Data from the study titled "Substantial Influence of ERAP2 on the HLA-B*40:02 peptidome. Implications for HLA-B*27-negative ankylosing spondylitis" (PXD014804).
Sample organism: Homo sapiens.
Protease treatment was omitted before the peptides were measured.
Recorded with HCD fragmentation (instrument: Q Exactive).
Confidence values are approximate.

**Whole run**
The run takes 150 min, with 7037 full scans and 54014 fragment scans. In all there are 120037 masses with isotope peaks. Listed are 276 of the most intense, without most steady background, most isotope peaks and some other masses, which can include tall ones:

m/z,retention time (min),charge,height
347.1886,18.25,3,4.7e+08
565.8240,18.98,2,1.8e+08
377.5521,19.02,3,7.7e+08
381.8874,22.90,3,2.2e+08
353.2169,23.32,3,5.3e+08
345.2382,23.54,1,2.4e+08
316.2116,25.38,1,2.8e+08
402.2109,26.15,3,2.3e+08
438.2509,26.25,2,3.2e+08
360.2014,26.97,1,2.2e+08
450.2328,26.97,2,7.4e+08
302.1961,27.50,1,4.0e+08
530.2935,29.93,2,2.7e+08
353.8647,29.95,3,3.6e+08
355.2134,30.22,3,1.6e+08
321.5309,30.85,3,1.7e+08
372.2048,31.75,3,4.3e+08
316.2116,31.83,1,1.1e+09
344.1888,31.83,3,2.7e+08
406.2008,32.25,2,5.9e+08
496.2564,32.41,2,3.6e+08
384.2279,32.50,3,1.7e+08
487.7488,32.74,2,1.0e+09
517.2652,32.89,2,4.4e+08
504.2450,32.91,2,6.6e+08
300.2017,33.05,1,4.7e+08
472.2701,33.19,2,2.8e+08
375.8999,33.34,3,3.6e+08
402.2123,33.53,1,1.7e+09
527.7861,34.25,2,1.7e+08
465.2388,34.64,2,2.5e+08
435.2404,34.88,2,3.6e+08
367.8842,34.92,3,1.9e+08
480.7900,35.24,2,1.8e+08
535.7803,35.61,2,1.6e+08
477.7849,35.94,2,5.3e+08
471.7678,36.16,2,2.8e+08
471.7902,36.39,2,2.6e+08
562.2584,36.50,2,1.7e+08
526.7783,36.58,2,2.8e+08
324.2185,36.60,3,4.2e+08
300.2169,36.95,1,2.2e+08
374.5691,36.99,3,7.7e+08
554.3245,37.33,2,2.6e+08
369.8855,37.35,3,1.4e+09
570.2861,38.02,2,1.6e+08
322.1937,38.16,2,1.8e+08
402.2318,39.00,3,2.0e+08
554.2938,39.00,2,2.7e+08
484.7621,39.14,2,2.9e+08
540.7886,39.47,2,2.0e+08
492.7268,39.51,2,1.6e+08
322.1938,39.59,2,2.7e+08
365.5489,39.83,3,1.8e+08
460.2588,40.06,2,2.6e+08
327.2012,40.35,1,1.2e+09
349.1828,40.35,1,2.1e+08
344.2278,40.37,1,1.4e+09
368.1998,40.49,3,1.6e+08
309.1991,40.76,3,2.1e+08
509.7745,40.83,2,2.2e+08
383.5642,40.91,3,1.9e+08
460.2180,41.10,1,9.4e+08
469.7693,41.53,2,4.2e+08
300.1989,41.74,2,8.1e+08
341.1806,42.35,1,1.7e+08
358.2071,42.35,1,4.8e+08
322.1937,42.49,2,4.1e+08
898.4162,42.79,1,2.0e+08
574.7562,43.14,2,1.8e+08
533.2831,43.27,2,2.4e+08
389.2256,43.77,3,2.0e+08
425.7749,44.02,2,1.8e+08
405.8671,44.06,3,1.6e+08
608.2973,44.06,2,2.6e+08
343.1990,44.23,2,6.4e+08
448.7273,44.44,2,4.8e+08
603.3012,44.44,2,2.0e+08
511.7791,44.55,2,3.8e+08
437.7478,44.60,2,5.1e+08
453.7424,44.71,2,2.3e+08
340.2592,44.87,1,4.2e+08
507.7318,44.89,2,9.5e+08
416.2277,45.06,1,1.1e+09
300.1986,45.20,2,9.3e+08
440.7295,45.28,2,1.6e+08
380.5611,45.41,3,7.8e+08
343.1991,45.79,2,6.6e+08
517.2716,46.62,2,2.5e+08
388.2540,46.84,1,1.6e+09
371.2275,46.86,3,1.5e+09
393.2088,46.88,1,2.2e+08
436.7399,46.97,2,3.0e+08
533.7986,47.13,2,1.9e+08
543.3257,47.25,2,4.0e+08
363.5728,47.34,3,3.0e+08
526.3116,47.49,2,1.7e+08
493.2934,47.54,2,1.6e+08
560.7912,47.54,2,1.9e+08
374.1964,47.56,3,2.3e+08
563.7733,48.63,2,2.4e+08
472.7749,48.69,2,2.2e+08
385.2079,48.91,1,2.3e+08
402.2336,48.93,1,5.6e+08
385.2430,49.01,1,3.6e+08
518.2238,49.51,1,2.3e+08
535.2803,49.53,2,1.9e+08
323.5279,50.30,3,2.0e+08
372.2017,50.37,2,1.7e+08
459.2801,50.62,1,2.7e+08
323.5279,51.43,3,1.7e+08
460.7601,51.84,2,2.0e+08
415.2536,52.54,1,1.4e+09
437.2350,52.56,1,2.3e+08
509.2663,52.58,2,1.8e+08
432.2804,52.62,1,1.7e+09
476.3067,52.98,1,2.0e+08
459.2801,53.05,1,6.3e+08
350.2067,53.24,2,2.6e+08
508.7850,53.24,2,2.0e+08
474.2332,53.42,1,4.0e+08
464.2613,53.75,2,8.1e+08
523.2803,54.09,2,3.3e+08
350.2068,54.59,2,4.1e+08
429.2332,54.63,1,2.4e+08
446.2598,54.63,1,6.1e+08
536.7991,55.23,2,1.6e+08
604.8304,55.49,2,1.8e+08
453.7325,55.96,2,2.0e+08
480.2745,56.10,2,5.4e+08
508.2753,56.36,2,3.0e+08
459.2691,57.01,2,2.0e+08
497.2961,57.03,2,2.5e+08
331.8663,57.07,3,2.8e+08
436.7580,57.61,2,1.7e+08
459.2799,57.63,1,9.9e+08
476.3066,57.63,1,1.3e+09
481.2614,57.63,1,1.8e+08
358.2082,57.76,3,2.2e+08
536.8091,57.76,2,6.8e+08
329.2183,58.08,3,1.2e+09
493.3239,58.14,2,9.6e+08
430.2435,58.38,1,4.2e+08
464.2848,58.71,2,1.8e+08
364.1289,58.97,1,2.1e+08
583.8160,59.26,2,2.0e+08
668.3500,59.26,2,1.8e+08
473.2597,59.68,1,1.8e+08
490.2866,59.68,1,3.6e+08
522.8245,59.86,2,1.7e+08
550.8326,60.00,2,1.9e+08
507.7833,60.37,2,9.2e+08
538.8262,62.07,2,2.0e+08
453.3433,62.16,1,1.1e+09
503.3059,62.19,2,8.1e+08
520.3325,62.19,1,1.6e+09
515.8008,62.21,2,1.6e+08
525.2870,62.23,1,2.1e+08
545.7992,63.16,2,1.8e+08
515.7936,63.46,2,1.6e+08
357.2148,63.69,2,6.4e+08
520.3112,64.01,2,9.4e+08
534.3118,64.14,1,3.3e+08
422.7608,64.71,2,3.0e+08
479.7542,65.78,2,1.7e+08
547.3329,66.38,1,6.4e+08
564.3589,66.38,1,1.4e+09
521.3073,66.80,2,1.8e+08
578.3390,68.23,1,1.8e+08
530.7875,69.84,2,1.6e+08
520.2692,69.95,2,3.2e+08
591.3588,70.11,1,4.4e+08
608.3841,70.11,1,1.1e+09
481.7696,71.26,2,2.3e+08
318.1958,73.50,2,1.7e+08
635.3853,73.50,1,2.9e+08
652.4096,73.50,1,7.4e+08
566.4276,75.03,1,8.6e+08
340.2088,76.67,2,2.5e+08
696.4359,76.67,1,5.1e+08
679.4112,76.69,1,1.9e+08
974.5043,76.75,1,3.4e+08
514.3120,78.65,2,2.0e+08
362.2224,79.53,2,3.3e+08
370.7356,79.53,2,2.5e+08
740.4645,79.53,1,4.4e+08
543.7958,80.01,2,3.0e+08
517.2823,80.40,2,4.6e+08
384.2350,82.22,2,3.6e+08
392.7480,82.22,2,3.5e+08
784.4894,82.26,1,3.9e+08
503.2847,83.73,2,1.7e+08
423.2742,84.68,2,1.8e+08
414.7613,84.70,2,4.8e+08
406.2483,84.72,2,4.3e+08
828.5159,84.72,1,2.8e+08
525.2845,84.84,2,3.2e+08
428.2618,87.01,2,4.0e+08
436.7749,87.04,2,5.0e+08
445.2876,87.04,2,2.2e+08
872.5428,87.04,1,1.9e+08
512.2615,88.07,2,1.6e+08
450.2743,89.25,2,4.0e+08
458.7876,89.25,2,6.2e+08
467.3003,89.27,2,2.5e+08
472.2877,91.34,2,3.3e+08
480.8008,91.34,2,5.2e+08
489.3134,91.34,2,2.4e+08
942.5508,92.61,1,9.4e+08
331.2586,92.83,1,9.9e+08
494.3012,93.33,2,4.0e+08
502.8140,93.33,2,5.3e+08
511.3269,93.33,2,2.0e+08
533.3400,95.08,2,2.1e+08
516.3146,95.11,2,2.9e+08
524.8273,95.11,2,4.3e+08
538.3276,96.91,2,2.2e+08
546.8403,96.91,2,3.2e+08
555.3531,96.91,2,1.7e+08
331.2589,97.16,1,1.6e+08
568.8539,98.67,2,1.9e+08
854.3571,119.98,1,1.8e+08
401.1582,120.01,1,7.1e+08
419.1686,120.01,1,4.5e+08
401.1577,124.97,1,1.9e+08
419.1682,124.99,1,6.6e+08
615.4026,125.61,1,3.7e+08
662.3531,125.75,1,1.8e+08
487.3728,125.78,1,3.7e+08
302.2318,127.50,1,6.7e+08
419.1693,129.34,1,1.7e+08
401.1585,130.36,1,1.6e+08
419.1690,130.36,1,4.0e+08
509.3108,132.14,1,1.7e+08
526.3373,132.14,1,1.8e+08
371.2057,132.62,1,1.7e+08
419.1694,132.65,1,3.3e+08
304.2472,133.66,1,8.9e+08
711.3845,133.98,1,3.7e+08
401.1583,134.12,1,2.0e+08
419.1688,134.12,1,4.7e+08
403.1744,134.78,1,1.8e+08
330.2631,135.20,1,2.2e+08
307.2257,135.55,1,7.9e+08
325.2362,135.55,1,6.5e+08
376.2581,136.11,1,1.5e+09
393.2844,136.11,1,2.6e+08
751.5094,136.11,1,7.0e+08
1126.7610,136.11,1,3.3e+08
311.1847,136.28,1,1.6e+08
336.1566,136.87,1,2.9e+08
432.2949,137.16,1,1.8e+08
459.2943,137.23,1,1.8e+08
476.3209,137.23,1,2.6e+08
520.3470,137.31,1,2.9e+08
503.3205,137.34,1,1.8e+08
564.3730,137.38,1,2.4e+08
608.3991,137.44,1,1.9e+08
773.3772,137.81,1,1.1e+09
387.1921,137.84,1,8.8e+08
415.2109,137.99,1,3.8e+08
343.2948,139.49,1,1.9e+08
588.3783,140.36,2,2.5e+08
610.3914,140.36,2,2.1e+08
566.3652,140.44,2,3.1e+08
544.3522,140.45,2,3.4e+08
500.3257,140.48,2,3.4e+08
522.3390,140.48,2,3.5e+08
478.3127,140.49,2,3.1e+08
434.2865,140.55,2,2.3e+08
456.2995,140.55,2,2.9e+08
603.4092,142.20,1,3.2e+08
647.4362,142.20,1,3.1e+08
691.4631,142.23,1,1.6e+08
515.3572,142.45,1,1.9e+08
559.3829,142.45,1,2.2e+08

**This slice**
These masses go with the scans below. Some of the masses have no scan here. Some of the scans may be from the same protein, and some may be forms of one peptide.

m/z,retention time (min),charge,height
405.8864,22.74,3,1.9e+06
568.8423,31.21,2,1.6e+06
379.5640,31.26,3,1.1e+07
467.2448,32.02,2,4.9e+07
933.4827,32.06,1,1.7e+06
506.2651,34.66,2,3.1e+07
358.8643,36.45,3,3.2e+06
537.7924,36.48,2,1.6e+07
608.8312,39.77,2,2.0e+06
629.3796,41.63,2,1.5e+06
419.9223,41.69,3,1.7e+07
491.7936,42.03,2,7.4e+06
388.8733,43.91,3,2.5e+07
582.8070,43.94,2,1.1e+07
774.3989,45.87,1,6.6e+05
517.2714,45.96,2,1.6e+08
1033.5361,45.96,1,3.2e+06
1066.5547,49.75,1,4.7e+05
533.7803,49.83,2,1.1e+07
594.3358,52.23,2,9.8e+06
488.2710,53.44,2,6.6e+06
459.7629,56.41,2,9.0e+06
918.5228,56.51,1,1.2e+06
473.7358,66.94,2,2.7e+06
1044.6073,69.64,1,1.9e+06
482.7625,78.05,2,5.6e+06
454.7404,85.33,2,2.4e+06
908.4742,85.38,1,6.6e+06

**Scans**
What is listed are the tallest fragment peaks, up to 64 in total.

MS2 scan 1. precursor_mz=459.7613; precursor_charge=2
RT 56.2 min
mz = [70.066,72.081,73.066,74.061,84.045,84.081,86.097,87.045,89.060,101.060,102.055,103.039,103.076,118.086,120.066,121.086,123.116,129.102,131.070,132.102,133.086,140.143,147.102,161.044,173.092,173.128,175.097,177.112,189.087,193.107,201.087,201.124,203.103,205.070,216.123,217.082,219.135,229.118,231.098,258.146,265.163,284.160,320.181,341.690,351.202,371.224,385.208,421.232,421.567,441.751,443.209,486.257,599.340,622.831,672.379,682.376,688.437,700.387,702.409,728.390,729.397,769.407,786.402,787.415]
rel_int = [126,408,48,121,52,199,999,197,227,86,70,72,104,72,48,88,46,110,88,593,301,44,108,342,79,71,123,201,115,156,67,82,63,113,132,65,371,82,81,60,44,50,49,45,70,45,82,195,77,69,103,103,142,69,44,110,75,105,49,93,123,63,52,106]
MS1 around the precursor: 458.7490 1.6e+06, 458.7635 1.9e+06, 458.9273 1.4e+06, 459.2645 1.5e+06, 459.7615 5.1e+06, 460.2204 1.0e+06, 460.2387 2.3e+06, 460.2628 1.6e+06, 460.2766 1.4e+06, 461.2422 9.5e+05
Peptide call: KEVEITSL
Reliability: highly likely, 95%
Source protein: GRIP and coiled-coil domain-containing protein 1 (GCC1, Q96CN9)
Peak labels: 132.102: y1; 219.135: y2; 320.181: y3; 258.146: b2; 486.257: b4; 599.340: b5; 700.387: b6; 787.415: b7; 201.124: y2-H2O; 682.376: b6-H2O; 341.690: b6-H2O^2; 769.407: b7-H2O; 385.208: b7-H2O^2; 72.081: imm(V); 74.061: imm(T); 84.045: imm(E-H2O); 84.081: imm(K-NH3); 86.097: imm(L/I); 102.055: imm(E)

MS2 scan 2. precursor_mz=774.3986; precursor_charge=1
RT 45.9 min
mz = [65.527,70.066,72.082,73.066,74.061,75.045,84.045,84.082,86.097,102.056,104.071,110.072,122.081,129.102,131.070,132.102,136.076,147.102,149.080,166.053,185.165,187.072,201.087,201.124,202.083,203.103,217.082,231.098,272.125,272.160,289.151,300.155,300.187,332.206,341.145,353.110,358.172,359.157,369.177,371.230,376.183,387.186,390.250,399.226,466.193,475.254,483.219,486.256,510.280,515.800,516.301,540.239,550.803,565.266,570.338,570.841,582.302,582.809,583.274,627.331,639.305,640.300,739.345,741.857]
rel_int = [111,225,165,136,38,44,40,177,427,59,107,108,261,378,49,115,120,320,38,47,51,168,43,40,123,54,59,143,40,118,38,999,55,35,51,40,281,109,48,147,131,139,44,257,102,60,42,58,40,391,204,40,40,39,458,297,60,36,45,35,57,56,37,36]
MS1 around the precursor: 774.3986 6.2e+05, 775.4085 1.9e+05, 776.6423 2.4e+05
Peptide call: GELVSNGV
Reliability: almost certain, 99%
Source protein: Septin-8 (SEPTIN8, Q92599)
Peak labels: 289.151: y3; 376.183: y4; 475.254: y5; 187.072: b2; 300.155: b3; 399.226: b4; 486.256: b5; 358.172: y4-H2O; 359.157: y4-NH3; 583.274: b6-NH3; 639.305: b7-H2O; 640.300: b7-NH3; 272.160: a3; 371.230: a4; 72.082: imm(V); 84.045: imm(E-H2O); 86.097: imm(L/I); 102.056: imm(E)

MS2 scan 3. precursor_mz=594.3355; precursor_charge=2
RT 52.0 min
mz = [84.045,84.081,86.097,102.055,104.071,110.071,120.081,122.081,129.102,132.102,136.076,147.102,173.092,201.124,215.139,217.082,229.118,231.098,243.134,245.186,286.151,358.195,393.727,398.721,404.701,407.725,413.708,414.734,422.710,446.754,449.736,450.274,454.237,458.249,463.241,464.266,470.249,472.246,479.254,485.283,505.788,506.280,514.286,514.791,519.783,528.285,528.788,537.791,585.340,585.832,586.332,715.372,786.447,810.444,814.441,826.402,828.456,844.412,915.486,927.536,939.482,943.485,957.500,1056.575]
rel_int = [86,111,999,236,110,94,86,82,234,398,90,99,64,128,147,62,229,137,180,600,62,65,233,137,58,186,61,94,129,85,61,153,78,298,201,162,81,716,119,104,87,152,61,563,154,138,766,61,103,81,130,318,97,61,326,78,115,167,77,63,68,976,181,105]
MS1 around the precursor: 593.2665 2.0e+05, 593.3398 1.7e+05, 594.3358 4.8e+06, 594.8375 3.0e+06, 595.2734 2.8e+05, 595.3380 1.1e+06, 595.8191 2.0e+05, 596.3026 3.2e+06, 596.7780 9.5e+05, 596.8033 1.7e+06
Peptide call: REKATEVELL
Reliability: almost certain, 99%
Source protein: Rab11 family-interacting protein 4 (RAB11FIP4, Q86YS3)
Peak labels: 132.102: y1; 245.186: y2; 286.151: b2; 485.283: b4; 586.332: b5; 715.372: b6; 814.441: b7; 407.725: b7^2; 943.485: b8; 472.246: b8^2; 1056.575: b9; 528.788: b9^2; 398.721: b7-H2O^2; 463.241: b8-H2O^2; 519.783: b9-H2O^2; 786.447: a7; 915.486: a8; 173.092: AT internal; 201.124: EV-CO internal; 215.139: EL-CO internal; 229.118: EV internal; 231.098: TE internal; 243.134: EL internal; 84.045: imm(E-H2O); 84.081: imm(K-NH3); 86.097: imm(L/I); 102.055: imm(E)

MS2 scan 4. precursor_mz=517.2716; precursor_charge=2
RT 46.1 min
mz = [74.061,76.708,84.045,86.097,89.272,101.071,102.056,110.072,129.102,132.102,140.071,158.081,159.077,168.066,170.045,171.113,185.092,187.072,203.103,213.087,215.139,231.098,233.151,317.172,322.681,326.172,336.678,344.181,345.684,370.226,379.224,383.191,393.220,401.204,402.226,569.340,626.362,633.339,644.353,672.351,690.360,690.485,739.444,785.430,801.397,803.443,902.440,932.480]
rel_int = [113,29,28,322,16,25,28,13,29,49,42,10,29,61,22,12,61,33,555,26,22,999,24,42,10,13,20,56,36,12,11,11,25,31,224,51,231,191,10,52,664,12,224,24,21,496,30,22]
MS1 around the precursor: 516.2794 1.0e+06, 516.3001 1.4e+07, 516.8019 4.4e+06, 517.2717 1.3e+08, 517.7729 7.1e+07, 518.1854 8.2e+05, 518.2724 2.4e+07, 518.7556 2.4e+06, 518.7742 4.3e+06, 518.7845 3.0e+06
Peptide call: TEIGPRM(+15.99)TL
Reliability: almost certain, 99%
Source protein: Suppressor of SWI4 1 homolog (PPAN, Q9NQ55)
Peak labels: 132.102: y1; 233.151: y2; 633.339: y5; 317.172: y5^2; 690.360: y6; 345.684: y6^2; 803.443: y7; 402.226: y7^2; 932.480: y8; 231.098: b2; 344.181: b3; 401.204: b4; 801.397: b7; 902.440: b8; 215.139: y2-H2O; 569.340: y5-CH4SO; 626.362: y6-CH4SO; 672.351: y6-H2O; 336.678: y6-H2O^2; 739.444: y7-CH4SO; 785.430: y7-H2O; 370.226: y7-CH4SO^2; 393.220: y7-H2O^2; 213.087: b2-H2O; 326.172: b3-H2O; 383.191: b4-H2O; 74.061: a1; 203.103: a2; 171.113: IG internal; 84.045: imm(E-H2O); 86.097: imm(L/I); 102.056: imm(E)

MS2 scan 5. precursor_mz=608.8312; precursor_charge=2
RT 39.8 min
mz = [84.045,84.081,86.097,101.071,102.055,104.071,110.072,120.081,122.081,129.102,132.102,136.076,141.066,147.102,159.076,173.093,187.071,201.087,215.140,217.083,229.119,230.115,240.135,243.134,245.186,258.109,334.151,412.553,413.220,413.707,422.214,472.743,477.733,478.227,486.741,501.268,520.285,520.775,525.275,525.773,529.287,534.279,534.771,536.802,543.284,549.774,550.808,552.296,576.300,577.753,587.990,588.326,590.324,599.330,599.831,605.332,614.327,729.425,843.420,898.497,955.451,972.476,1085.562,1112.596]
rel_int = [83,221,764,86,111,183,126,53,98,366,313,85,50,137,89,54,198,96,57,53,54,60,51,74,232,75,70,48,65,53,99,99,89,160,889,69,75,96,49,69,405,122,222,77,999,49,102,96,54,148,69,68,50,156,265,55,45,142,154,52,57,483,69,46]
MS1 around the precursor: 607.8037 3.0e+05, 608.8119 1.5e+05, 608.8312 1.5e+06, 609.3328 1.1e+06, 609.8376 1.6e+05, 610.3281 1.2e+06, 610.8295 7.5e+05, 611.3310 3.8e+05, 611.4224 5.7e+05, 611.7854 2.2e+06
Peptide call: KEREATQELI
Reliability: almost certain, 99%
Source protein: Rab11 family-interacting protein 4 (RAB11FIP4, Q86YS3)
Peak labels: 132.102: y1; 245.186: y2; 543.284: b4; 614.327: b5; 972.476: b8; 486.741: b8^2; 1085.562: b9; 240.135: b2-H2O; 525.275: b4-H2O; 413.707: b7-NH3^2; 955.451: b8-NH3; 477.733: b8-H2O^2; 478.227: b8-NH3^2; 534.279: b9-H2O^2; 534.771: b9-NH3^2; 599.831: parent-H2O^2; 173.093: AT internal; 201.087: EA internal; 215.140: EL-CO internal; 230.115: TQ internal; 243.134: EL internal; 258.109: QE internal; 84.045: imm(E-H2O); 84.081: imm(K-NH3); 86.097: imm(L/I); 101.071: imm(Q); 102.055: imm(E)

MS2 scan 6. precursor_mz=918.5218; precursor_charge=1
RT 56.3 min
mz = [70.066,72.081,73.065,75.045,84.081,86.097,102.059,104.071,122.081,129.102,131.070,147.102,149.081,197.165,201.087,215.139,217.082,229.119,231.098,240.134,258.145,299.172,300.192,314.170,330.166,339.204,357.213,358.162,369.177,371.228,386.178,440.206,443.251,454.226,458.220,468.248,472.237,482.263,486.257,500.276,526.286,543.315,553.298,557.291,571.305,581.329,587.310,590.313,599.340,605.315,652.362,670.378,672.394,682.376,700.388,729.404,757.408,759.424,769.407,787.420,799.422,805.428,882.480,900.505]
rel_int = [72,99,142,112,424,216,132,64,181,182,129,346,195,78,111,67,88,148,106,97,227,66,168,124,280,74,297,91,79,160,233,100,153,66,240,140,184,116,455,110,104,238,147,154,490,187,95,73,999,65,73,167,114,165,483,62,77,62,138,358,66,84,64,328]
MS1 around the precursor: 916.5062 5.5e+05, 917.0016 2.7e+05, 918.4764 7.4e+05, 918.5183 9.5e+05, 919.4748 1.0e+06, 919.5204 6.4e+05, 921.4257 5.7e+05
The same neutral mass as scan 1, in a different charge state and at about the same time. Shared peaks include scan 1's b2, b4, b5, b6 and b7.
Peptide call: KEVEITSL
Reliability: highly likely, 90%
Source protein: GRIP and coiled-coil domain-containing protein 1 (GCC1, Q96CN9)
Peak labels: 258.145: b2; 357.213: b3; 486.257: b4; 599.340: b5; 700.388: b6; 787.420: b7; 468.248: b4-H2O; 581.329: b5-H2O; 682.376: b6-H2O; 769.407: b7-H2O; 672.394: a6; 759.424: a7; 900.505: parent-H2O; 358.162: EVE internal; 443.251: VEIT internal; 72.081: imm(V); 84.081: imm(K-NH3); 86.097: imm(L/I)

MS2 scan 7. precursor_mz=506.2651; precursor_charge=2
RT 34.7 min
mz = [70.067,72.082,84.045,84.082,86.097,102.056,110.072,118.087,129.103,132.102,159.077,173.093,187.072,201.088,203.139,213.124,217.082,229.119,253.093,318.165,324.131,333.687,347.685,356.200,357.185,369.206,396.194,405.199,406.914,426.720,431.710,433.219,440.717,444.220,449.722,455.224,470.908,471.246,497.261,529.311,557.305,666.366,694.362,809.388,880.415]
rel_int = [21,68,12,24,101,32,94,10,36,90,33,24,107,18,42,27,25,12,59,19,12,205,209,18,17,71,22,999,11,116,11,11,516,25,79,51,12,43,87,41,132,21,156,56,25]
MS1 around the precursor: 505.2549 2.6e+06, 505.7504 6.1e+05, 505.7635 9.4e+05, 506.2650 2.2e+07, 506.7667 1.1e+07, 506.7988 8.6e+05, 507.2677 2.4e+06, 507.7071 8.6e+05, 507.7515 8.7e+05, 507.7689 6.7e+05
Peptide call: AERSLHDAL
Reliability: about even, 50%
Could also be: AERSIHDAL, about even, 50%
These differ only by I and L, which have the same mass.
Source protein: T-complex protein 1 subunit beta (CCT2, P78371) (or a close relative)
Peak labels for the leading candidate: 132.102: y1; 203.139: y2; 318.165: y3; 455.224: y4; 201.088: b2; 357.185: b3; 444.220: b4; 557.305: b5; 694.362: b6; 347.685: b6^2; 809.388: b7; 405.199: b7^2; 440.717: b8^2; 396.194: b7-H2O^2; 431.710: b8-H2O^2; 173.093: a2; 529.311: a5; 666.366: a6; 497.261: parent-H2O^2; 159.077: DA-CO internal; 187.072: DA internal; 253.093: HD internal; 324.131: HDA internal; 84.045: imm(E-H2O); 86.097: imm(L/I); 102.056: imm(E); 110.072: imm(H)

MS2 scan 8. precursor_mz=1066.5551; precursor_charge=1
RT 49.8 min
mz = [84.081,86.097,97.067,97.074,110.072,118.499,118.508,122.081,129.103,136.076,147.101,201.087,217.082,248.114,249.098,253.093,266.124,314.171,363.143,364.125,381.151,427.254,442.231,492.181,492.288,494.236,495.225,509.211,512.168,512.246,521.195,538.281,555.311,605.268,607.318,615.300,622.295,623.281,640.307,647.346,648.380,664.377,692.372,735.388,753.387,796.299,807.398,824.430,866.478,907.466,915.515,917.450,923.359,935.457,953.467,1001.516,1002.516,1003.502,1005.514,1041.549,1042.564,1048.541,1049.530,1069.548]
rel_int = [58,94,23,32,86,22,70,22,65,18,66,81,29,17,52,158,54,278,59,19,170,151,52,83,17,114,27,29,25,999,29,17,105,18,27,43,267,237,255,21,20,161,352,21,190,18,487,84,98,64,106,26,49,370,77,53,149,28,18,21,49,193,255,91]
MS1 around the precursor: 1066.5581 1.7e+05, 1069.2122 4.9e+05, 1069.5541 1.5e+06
Peptide call: AEIIQHDQL
Reliability: almost certain, 99%
Source protein: V-type proton ATPase 116 kDa subunit a 1 (ATP6V0A1, Q93050)
Peak labels: 512.246: y4; 640.307: y5; 753.387: y6; 866.478: y7; 201.087: b2; 314.171: b3; 427.254: b4; 555.311: b5; 692.372: b6; 807.398: b7; 935.457: b8; 494.236: y4-H2O; 495.225: y4-NH3; 622.295: y5-H2O; 623.281: y5-NH3; 538.281: b5-NH3; 917.450: b8-H2O; 664.377: a6; 907.466: a8; 1048.541: parent-H2O; 1049.530: parent-NH3; 253.093: HD internal; 266.124: QH internal; 381.151: QHD internal; 492.288: IIQH internal; 509.211: QHDQ internal; 86.097: imm(L/I); 110.072: imm(H)

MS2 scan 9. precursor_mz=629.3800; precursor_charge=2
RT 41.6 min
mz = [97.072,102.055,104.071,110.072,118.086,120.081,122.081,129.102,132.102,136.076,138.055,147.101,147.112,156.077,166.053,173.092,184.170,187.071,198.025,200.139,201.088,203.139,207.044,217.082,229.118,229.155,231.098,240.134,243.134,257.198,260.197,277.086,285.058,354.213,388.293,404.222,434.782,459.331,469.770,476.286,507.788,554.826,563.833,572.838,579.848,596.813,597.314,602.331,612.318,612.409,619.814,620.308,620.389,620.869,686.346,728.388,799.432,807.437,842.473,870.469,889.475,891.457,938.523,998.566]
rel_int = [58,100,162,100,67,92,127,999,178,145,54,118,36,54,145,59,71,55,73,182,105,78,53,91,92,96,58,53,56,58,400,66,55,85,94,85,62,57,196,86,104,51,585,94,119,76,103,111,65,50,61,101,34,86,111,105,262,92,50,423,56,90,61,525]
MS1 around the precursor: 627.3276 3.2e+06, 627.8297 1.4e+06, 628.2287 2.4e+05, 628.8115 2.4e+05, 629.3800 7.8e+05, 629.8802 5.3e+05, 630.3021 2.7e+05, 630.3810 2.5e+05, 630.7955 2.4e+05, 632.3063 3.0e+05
Peptide call: REAESLIAKKI
Reliability: almost certain, 99%
Source protein: T-complex protein 1 subunit beta (CCT2, P78371)
Peak labels: 132.102: y1; 260.197: y2; 388.293: y3; 459.331: y4; 686.346: b6; 799.432: b7; 870.469: b8; 998.566: b9; 563.833: b10^2; 554.826: b10-H2O^2; 842.473: a8; 620.869: parent-NH3^2; 102.055: imm(E)

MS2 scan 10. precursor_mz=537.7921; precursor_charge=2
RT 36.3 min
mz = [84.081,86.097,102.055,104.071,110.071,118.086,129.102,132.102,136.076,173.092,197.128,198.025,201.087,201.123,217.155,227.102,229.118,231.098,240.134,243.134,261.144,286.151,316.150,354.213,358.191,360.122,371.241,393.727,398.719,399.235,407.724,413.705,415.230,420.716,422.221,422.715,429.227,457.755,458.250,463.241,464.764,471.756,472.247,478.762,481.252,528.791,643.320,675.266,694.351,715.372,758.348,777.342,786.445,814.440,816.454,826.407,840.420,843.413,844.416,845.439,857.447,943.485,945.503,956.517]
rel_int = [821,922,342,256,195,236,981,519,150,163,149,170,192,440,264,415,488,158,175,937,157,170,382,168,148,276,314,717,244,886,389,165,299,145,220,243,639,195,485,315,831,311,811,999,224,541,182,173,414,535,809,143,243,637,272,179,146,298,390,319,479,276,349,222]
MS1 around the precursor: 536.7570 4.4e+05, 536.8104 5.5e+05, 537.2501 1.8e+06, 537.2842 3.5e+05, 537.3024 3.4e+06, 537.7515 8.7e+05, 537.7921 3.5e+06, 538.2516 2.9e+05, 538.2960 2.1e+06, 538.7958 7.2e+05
Relative to scan 3, this peptide measures about 113.09 Da lighter. The peaks in common include scan 3's b2, b6, b7, b7^2, b8, b8^2 and y1.
Peptide call: REKATEVEL
Reliability: almost certain, 98%
Source protein: Rab11 family-interacting protein 4 (RAB11FIP4, Q86YS3)
Peak labels: 132.102: y1; 261.144: y2; 286.151: b2; 715.372: b6; 358.191: b6^2; 814.440: b7; 407.724: b7^2; 943.485: b8; 472.247: b8^2; 243.134: y2-H2O; 398.719: b7-H2O^2; 463.241: b8-H2O^2; 786.445: a7; 528.791: parent-H2O^2; 84.081: imm(K-NH3); 86.097: imm(L/I); 102.055: imm(E)

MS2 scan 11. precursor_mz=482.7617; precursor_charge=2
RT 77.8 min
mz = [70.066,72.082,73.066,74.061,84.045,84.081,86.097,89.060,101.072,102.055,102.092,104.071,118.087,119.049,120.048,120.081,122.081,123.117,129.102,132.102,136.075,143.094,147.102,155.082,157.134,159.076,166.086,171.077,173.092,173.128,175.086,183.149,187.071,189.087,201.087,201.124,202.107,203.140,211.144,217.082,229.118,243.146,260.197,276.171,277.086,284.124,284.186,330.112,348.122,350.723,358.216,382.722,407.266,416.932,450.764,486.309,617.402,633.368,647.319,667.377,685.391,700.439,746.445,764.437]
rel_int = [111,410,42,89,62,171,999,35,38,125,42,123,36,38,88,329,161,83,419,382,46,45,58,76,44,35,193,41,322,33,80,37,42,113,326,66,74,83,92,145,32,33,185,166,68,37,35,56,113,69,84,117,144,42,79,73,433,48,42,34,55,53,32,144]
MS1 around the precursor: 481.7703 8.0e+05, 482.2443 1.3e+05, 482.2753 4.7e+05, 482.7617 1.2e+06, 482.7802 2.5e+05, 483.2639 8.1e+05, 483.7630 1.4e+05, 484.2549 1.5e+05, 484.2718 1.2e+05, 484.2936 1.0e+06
Peptide call: AEM(+15.99)PLFKL
Reliability: almost certain, 99%
Source protein: Protein GPR108 (GPR108, Q9NPR9)
Peak labels: 132.102: y1; 260.197: y2; 407.266: y3; 617.402: y5; 764.437: y6; 382.722: y6^2; 201.087: b2; 348.122: b3; 700.439: y6-CH4SO; 350.723: y6-CH4SO^2; 284.124: b3-CH4SO; 330.112: b3-H2O; 173.092: a2; 450.764: parent-CH4SO^2; 183.149: PL-CO internal; 211.144: PL internal; 276.171: FK internal; 277.086: EM(+15.99) internal; 358.216: PLF internal; 486.309: PLFK internal; 70.066: imm(P); 84.045: imm(E-H2O); 84.081: imm(K-NH3); 86.097: imm(L/I); 102.055: imm(E); 120.081: imm(F)

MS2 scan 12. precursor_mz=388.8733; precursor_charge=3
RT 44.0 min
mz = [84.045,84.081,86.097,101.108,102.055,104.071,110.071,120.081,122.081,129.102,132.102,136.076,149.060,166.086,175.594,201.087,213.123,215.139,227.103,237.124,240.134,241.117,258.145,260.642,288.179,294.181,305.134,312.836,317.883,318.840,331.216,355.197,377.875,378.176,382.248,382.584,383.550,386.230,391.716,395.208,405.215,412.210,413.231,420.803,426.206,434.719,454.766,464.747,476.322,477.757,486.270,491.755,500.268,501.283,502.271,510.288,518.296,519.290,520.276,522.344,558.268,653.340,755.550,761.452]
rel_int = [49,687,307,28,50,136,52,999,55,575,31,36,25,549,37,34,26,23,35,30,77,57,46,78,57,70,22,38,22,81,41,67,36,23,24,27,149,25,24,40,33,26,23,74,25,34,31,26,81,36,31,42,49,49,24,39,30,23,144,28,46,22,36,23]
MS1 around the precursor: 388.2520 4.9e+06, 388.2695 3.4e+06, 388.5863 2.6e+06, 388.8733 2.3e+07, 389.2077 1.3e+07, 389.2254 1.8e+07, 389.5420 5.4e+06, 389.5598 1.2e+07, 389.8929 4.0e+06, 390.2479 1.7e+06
Peptide call: KEHYKIEAF
Reliability: almost certain, 99%
Source protein: DNA polymerase alpha subunit B (POLA2, Q14181)
Peak labels: 166.086: y1; 237.124: y2; 258.145: b2; 395.208: b3; 558.268: b4; 464.747: b7^2; 500.268: b8^2; 240.134: b2-H2O; 241.117: b2-NH3; 378.176: b3-NH3; 391.716: b6-NH3^2; 491.755: b8-NH3^2; 101.108: a1; 201.087: EA internal; 84.045: imm(E-H2O); 84.081: imm(K-NH3); 86.097: imm(L/I); 102.055: imm(E); 110.071: imm(H); 120.081: imm(F); 136.076: imm(Y)
Probable co-eluting peptide: KEFLKPEKF [z=3] - 294.181: y2; 405.215: b3; 518.296: b4; 520.276: y4; 761.452: y6

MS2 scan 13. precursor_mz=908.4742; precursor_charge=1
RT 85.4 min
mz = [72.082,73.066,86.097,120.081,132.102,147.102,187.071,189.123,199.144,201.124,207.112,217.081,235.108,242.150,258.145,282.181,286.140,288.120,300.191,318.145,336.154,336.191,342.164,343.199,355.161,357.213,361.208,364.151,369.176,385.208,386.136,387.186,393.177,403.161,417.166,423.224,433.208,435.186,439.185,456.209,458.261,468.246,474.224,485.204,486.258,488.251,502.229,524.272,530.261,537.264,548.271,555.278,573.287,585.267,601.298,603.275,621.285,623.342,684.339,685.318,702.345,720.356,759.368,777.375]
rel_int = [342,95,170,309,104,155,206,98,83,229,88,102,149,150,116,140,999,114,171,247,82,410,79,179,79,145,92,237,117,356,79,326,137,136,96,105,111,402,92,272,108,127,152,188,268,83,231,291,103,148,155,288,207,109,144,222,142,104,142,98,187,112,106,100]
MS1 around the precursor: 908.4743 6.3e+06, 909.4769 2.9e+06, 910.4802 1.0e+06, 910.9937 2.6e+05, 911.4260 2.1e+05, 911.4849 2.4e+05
Peptide call: GEVVTSFGL
Reliability: almost certain, 99%
Source protein: DNA polymerase alpha subunit B (POLA2, Q14181)
Peak labels: 132.102: y1; 189.123: y2; 336.191: y3; 423.224: y4; 524.272: y5; 623.342: y6; 187.071: b2; 286.140: b3; 385.208: b4; 486.258: b5; 573.287: b6; 720.356: b7; 777.375: b8; 468.246: b5-H2O; 555.278: b6-H2O; 702.345: b7-H2O; 759.368: b8-H2O; 258.145: a3; 357.213: a4; 458.261: a5; 199.144: VV internal; 201.124: VT internal; 207.112: SF-CO internal; 235.108: SF internal; 282.181: VVT-H2O internal; 300.191: VVT internal; 318.145: TSF-H2O internal; 336.154: TSF internal; 393.177: TSFG internal; 72.082: imm(V); 86.097: imm(L/I); 120.081: imm(F)

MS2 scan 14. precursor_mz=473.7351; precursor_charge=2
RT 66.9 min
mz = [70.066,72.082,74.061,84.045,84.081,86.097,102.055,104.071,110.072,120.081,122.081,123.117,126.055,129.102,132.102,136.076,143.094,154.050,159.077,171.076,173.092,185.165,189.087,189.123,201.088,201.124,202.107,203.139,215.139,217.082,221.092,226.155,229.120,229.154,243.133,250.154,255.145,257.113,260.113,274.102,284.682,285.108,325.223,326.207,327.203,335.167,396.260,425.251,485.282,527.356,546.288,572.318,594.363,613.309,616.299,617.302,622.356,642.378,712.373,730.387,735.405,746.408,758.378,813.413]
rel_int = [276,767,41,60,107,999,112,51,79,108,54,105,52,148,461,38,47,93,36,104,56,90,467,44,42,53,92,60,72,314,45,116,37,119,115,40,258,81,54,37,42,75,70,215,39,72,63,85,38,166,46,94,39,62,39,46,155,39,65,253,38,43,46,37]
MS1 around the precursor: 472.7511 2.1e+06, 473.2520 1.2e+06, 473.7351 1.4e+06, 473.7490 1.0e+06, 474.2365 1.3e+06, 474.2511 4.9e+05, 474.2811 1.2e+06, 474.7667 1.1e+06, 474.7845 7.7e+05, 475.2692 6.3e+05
Peptide call: SEGTFGIHV
Reliability: almost certain, 99%
Source protein: Mitochondrial antiviral-signaling protein (MAVS, Q7Z434)
Peak labels: 255.145: y2; 425.251: y4; 572.318: y5; 730.387: y7; 217.082: b2; 274.102: b3; 712.373: y7-H2O; 189.087: a2; 159.077: GT internal; 72.082: imm(V); 74.061: imm(T); 84.045: imm(E-H2O); 86.097: imm(L/I); 102.055: imm(E); 110.072: imm(H); 120.081: imm(F)

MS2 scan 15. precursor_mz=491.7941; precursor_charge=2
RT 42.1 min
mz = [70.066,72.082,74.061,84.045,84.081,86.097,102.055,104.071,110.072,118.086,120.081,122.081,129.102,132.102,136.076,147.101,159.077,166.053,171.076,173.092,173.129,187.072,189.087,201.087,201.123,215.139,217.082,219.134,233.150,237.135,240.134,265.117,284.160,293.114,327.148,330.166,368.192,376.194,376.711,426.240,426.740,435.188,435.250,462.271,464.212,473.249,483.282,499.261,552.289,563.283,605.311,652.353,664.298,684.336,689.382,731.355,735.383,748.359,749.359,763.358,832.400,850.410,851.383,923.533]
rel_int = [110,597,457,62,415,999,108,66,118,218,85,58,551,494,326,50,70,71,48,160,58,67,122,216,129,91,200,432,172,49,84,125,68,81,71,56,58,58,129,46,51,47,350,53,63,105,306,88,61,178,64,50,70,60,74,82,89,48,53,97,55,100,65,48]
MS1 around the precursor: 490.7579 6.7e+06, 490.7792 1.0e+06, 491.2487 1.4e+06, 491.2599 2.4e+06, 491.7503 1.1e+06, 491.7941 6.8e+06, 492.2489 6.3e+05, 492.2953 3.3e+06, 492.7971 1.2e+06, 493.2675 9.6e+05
Peptide call: RENVPRVL
Reliability: about even, 60%
Could also be: RENVPRVI, less likely, 10%; another sequence or form, less likely, 30%
These differ only by I and L, which have the same mass.
Source protein: Sterol O-acyltransferase 1 (SOAT1, P35610) (or a close relative), if the peptide is right
Peak labels for the leading candidate: 132.102: y1; 499.261: b4; 376.711: b6^2; 426.240: b7^2; 735.383: b6-NH3; 368.192: b6-NH3^2; 483.282: parent-NH3^2; 70.066: imm(P); 72.082: imm(V); 84.045: imm(E-H2O); 86.097: imm(L/I); 102.055: imm(E)

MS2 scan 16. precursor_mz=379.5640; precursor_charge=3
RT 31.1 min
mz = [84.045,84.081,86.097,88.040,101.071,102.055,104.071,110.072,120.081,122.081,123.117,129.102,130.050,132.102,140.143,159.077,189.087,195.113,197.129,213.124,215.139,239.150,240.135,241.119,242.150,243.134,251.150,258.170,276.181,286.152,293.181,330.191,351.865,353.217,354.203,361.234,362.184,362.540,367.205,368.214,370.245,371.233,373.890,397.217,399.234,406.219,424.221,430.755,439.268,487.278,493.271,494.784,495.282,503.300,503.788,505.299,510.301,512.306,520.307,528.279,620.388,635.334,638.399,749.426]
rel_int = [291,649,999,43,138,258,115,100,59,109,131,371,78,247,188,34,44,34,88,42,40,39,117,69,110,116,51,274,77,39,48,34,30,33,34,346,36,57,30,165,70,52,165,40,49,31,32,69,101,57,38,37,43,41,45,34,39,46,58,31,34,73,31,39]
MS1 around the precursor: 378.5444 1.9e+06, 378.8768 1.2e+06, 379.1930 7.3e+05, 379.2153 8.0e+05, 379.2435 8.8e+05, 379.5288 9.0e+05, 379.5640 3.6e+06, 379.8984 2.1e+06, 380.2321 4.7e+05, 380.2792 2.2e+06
Peptide call: KELQKIHQL
Reliability: almost certain, 99%
Source protein: A-kinase anchor protein 9 (AKAP9, Q99996)
Peak labels: 132.102: y1; 397.217: y3; 510.301: y4; 638.399: y5; 371.233: b3; 439.268: b7^2; 503.300: b8^2; 242.150: y2-H2O; 243.134: y2-NH3; 493.271: y4-NH3; 749.426: y6-NH3; 240.135: b2-H2O; 241.119: b2-NH3; 353.217: b3-H2O; 354.203: b3-NH3; 430.755: b7-NH3^2; 494.784: b8-NH3^2; 373.890: parent-NH3^3; 370.245: LQK internal; 84.045: imm(E-H2O); 84.081: imm(K-NH3); 86.097: imm(L/I); 101.071: imm(Q); 102.055: imm(E); 110.072: imm(H); 495.282: b8-NH3^2+i

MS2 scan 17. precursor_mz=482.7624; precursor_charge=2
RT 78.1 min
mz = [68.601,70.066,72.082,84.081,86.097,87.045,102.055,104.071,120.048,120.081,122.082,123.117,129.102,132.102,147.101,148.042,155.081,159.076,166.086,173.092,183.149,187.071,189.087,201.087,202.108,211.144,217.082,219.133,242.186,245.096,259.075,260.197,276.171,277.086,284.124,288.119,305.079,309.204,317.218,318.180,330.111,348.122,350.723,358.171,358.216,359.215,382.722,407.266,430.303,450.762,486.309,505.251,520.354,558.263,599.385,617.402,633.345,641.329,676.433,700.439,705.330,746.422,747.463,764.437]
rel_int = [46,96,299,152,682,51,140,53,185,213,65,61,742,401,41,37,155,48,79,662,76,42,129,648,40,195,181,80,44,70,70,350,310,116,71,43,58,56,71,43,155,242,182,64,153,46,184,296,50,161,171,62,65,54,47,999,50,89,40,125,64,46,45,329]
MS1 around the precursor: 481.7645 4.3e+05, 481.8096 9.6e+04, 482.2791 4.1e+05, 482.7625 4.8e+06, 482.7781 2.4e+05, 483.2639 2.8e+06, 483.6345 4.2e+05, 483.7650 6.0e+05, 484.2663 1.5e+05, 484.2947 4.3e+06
Same precursor as scan 11 and at about the same time. The peaks in common include scan 11's b2, b3, y1, y2, y3, y5, y6 and y6^2.
Peptide call: AEM(+15.99)PLFKL
Reliability: almost certain, 99%
Source protein: Protein GPR108 (GPR108, Q9NPR9)
Peak labels: 132.102: y1; 260.197: y2; 407.266: y3; 520.354: y4; 617.402: y5; 309.204: y5^2; 764.437: y6; 382.722: y6^2; 201.087: b2; 348.122: b3; 558.263: b5; 705.330: b6; 242.186: y2-H2O; 700.439: y6-CH4SO; 350.723: y6-CH4SO^2; 284.124: b3-CH4SO; 330.111: b3-H2O; 641.329: b6-CH4SO; 173.092: a2; 450.762: parent-CH4SO^2; 183.149: PL-CO internal; 211.144: PL internal; 245.096: M(+15.99)P internal; 259.075: EM(+15.99)-H2O internal; 276.171: FK internal; 277.086: EM(+15.99) internal; 358.216: PLF internal; 486.309: PLFK internal; 505.251: M(+15.99)PLF internal; 70.066: imm(P); 84.081: imm(K-NH3); 86.097: imm(L/I); 102.055: imm(E); 120.081: imm(F)

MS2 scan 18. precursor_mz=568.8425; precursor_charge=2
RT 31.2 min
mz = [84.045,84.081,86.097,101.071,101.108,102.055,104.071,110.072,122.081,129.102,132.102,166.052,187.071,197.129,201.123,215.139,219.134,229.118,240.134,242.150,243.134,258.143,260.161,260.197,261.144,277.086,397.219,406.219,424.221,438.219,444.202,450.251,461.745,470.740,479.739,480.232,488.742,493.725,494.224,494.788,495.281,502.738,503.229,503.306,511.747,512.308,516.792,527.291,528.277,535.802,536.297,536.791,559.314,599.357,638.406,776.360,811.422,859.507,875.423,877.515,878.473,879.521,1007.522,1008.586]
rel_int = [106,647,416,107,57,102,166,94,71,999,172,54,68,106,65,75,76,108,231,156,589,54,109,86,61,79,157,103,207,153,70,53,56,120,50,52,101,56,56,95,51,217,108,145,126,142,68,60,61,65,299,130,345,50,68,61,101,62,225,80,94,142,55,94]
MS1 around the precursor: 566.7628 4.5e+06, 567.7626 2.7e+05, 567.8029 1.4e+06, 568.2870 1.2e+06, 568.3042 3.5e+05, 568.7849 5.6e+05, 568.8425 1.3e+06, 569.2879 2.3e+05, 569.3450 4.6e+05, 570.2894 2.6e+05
The same neutral mass as scan 16, in a different charge state and at about the same time. Recurring here: scan 16's b8^2, y1, y3 and y5.
Peptide call: KELQKIHQL
Reliability: almost certain, 99%
Source protein: A-kinase anchor protein 9 (AKAP9, Q99996)
Peak labels: 132.102: y1; 260.161: y2; 397.219: y3; 638.406: y5; 1008.586: y8; 258.143: b2; 877.515: b7; 503.306: b8^2; 242.150: y2-H2O; 243.134: y2-NH3; 240.134: b2-H2O; 859.507: b7-H2O; 494.788: b8-NH3^2; 101.108: a1; 84.045: imm(E-H2O); 84.081: imm(K-NH3); 86.097: imm(L/I); 101.071: imm(Q); 102.055: imm(E); 110.072: imm(H)

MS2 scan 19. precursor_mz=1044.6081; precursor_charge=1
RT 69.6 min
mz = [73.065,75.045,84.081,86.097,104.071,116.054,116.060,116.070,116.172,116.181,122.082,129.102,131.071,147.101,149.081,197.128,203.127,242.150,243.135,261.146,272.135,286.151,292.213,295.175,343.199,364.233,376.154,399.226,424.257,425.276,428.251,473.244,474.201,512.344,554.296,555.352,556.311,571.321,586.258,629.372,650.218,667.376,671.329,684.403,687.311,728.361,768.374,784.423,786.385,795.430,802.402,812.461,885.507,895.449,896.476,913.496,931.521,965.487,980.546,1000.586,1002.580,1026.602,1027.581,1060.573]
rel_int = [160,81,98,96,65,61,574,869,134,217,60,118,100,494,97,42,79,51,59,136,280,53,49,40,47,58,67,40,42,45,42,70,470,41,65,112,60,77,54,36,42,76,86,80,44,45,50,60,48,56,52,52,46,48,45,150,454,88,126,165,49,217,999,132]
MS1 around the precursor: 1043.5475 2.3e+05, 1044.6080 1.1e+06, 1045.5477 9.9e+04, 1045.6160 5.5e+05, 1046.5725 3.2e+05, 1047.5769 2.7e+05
Peptide call: RDSVLIQTL
Reliability: highly likely, 90%
Source protein: Protein RRP5 homolog (PDCD11, Q14690)
Peak labels: 272.135: b2; 571.321: b5; 684.403: b6; 812.461: b7; 343.199: y3-H2O; 554.296: b5-NH3; 667.376: b6-NH3; 795.430: b7-NH3; 896.476: b8-NH3; 1026.602: parent-H2O; 1027.581: parent-NH3; 86.097: imm(L/I)

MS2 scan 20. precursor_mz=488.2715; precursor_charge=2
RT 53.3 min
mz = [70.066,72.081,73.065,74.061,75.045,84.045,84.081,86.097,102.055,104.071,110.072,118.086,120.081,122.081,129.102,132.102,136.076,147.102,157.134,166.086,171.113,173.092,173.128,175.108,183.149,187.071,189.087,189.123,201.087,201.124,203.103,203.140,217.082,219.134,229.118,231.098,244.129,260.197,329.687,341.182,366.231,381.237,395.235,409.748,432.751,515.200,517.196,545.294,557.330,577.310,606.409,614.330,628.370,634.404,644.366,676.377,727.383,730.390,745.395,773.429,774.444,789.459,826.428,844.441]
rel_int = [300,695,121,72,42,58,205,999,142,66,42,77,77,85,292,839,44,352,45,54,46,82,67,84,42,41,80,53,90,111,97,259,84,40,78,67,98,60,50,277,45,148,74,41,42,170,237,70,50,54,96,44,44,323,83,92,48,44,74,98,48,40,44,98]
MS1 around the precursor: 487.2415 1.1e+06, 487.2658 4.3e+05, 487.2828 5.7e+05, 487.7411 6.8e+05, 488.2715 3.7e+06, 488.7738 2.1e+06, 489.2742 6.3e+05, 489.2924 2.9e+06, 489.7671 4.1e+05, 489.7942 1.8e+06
Peptide call: SEKTVVEAL
Reliability: highly likely, 85%
Could also be: another sequence or form, less likely, 15%
Source protein: Nuclear pore complex protein Nup107 (NUP107, P57740)
Peak labels: 132.102: y1; 203.140: y2; 217.082: b2; 545.294: b5; 644.366: b6; 844.441: b8; 826.428: b8-H2O; 189.087: a2; 72.081: imm(V); 74.061: imm(T); 84.045: imm(E-H2O); 84.081: imm(K-NH3); 86.097: imm(L/I); 102.055: imm(E)

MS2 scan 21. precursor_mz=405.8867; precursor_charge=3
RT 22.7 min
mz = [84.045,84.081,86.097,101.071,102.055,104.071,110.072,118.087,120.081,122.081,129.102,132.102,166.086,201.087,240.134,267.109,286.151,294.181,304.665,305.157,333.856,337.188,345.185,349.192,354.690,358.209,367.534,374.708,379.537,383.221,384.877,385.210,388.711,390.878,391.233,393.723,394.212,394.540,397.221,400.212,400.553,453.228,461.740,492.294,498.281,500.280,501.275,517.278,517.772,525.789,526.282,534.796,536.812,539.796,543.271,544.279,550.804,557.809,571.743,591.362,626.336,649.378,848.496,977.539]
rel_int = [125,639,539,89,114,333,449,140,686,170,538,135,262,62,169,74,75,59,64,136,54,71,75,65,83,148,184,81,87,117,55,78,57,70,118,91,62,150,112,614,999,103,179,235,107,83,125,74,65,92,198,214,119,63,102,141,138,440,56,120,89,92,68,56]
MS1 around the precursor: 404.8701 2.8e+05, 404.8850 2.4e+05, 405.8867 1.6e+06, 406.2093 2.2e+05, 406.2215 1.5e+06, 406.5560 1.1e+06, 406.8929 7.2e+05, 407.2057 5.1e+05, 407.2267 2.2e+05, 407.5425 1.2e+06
Peptide call: KERELHEKF
Reliability: almost certain, 99%
Source protein: Septin-8 (SEPTIN8, Q92599)
Peak labels: 166.086: y1; 294.181: y2; 337.188: y5^2; 544.279: y8^2; 397.221: b6^2; 461.740: b7^2; 525.789: b8^2; 240.134: b2-H2O; 453.228: b7-NH3^2; 517.278: b8-NH3^2; 400.212: parent-NH3^3; 84.045: imm(E-H2O); 84.081: imm(K-NH3); 86.097: imm(L/I); 102.055: imm(E); 110.072: imm(H); 120.081: imm(F)

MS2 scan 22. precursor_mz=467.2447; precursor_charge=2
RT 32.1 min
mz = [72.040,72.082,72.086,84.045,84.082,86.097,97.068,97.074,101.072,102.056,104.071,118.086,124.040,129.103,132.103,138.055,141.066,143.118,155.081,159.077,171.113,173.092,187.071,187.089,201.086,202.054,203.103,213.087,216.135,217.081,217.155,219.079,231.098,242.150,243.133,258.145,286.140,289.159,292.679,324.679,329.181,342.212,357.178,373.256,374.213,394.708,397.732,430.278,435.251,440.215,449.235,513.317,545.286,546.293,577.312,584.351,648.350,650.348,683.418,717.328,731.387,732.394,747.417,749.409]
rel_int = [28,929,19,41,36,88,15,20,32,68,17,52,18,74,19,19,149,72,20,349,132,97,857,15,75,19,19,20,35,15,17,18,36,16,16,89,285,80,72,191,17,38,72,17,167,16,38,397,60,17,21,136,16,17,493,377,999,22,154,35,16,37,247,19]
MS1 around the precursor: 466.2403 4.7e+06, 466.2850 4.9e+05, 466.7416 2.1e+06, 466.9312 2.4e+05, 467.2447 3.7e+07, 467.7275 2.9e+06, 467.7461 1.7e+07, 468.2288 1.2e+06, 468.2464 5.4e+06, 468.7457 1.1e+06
Peptide call: GEVAM(+15.99)GRVV
Reliability: almost certain, 99%
Source protein: Protein RRP5 homolog (PDCD11, Q14690)
Peak labels: 118.086: y1; 217.155: y2; 373.256: y3; 430.278: y4; 577.312: y5; 289.159: y5^2; 648.350: y6; 324.679: y6^2; 747.417: y7; 374.213: y7^2; 187.071: b2; 286.140: b3; 357.178: b4; 717.328: b7; 513.317: y5-CH4SO; 584.351: y6-CH4SO; 292.679: y6-CH4SO^2; 683.418: y7-CH4SO; 342.212: y7-CH4SO^2; 440.215: b5-CH4SO; 159.077: a2; 258.145: a3; 329.181: a4; 143.118: VA-CO internal; 171.113: VA internal; 219.079: AM(+15.99) internal; 72.082: imm(V); 84.045: imm(E-H2O); 102.056: imm(E)

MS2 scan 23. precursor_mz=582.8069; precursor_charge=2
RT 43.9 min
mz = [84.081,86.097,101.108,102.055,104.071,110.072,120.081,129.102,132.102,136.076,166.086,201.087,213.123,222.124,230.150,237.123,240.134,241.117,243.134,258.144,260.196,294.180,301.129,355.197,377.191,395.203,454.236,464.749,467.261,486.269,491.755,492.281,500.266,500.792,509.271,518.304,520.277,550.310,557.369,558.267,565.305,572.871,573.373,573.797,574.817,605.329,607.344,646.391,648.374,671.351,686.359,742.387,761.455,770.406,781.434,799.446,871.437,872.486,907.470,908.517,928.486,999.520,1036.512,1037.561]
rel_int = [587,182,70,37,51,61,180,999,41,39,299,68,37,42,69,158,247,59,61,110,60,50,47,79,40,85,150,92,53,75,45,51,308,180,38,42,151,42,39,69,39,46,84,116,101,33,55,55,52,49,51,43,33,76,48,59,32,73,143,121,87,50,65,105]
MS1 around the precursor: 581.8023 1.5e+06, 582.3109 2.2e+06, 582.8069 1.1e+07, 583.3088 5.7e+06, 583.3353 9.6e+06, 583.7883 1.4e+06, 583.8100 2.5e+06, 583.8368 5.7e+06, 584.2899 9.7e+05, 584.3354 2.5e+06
The same neutral mass as scan 12, at another charge and at about the same time. Shared peaks include scan 12's b2, b3, b4, b7^2, b8^2, y1 and y2.
Peptide call: KEHYKIEAF
Reliability: almost certain, 99%
Source protein: DNA polymerase alpha subunit B (POLA2, Q14181)
Peak labels: 166.086: y1; 237.123: y2; 607.344: y5; 770.406: y6; 907.470: y7; 454.236: y7^2; 1036.512: y8; 258.144: b2; 395.203: b3; 558.267: b4; 686.359: b5; 799.446: b6; 928.486: b7; 464.749: b7^2; 999.520: b8; 500.266: b8^2; 240.134: b2-H2O; 241.117: b2-NH3; 377.191: b3-H2O; 781.434: b6-H2O; 491.755: b8-NH3^2; 101.108: a1; 230.150: a2; 573.797: parent-H2O^2; 201.087: EA internal; 243.134: IE internal; 301.129: HY internal; 84.081: imm(K-NH3); 86.097: imm(L/I); 102.055: imm(E); 110.072: imm(H); 120.081: imm(F); 136.076: imm(Y)
Probable co-eluting peptide: KEFLKPEKF [z=2] - 294.180: y2; 520.277: y4; 646.391: b5; 648.374: y5; 761.455: y6; 872.486: b7; 908.517: y7; 1037.561: y8

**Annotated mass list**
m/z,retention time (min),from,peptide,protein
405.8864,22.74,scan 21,KERELHEKF,SEPTIN8
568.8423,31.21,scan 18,KELQKIHQL,AKAP9
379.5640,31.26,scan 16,KELQKIHQL,AKAP9
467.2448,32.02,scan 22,GEVAM(+15.99)GRVV,PDCD11
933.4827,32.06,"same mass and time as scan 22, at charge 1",GEVAM(+15.99)GRVV,PDCD11
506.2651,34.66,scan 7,AERSLHDAL (I or L uncertain),CCT2 (or a close relative)
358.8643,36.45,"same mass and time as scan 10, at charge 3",REKATEVEL,RAB11FIP4
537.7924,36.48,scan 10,REKATEVEL,RAB11FIP4
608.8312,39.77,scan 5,KEREATQELI,RAB11FIP4
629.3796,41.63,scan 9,REAESLIAKKI,CCT2
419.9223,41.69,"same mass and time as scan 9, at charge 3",REAESLIAKKI,CCT2
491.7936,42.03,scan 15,RENVPRVL (uncertain),"SOAT1 (or a close relative), if the peptide is right"
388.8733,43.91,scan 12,KEHYKIEAF,POLA2
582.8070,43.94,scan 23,KEHYKIEAF,POLA2
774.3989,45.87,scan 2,GELVSNGV,SEPTIN8
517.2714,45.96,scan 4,TEIGPRM(+15.99)TL,PPAN
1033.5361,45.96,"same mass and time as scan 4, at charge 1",TEIGPRM(+15.99)TL,PPAN
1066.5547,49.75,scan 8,AEIIQHDQL,ATP6V0A1
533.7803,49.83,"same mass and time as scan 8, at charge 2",AEIIQHDQL,ATP6V0A1
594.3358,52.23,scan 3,REKATEVELL,RAB11FIP4
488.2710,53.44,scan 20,SEKTVVEAL,NUP107
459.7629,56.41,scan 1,KEVEITSL,GCC1
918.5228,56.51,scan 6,KEVEITSL,GCC1
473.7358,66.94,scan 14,SEGTFGIHV,MAVS
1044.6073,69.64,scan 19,RDSVLIQTL,PDCD11
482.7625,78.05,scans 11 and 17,AEM(+15.99)PLFKL,GPR108
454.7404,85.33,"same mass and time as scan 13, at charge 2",GEVVTSFGL,POLA2
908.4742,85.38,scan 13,GEVVTSFGL,POLA2

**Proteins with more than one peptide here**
- Scans 2 and 21: 2 peptides of Septin-8 (SEPTIN8, Q92599). These scans cover residues 205-212 and 362-370 of its 483 residues.
- Scans 3, 5 and 10: 3 peptides of Rab11 family-interacting protein 4 (RAB11FIP4, Q86YS3). These scans cover residues 413-422 and 491-500 of its 637 residues.
- Scans 7 and 9: 2 peptides of T-complex protein 1 subunit beta (CCT2, P78371). These scans cover residues 111-121 and 386-394 of its 535 residues. 1 of the peptides could also come from a close relative.
- Scans 12, 13 and 23: 2 peptides of DNA polymerase alpha subunit B (POLA2, Q14181). These scans cover residues 168-176 and 232-240 of its 598 residues.
- Scans 19 and 22: 2 peptides of Protein RRP5 homolog (PDCD11, Q14690). These scans cover residues 832-840 and 1230-1238 of its 1871 residues.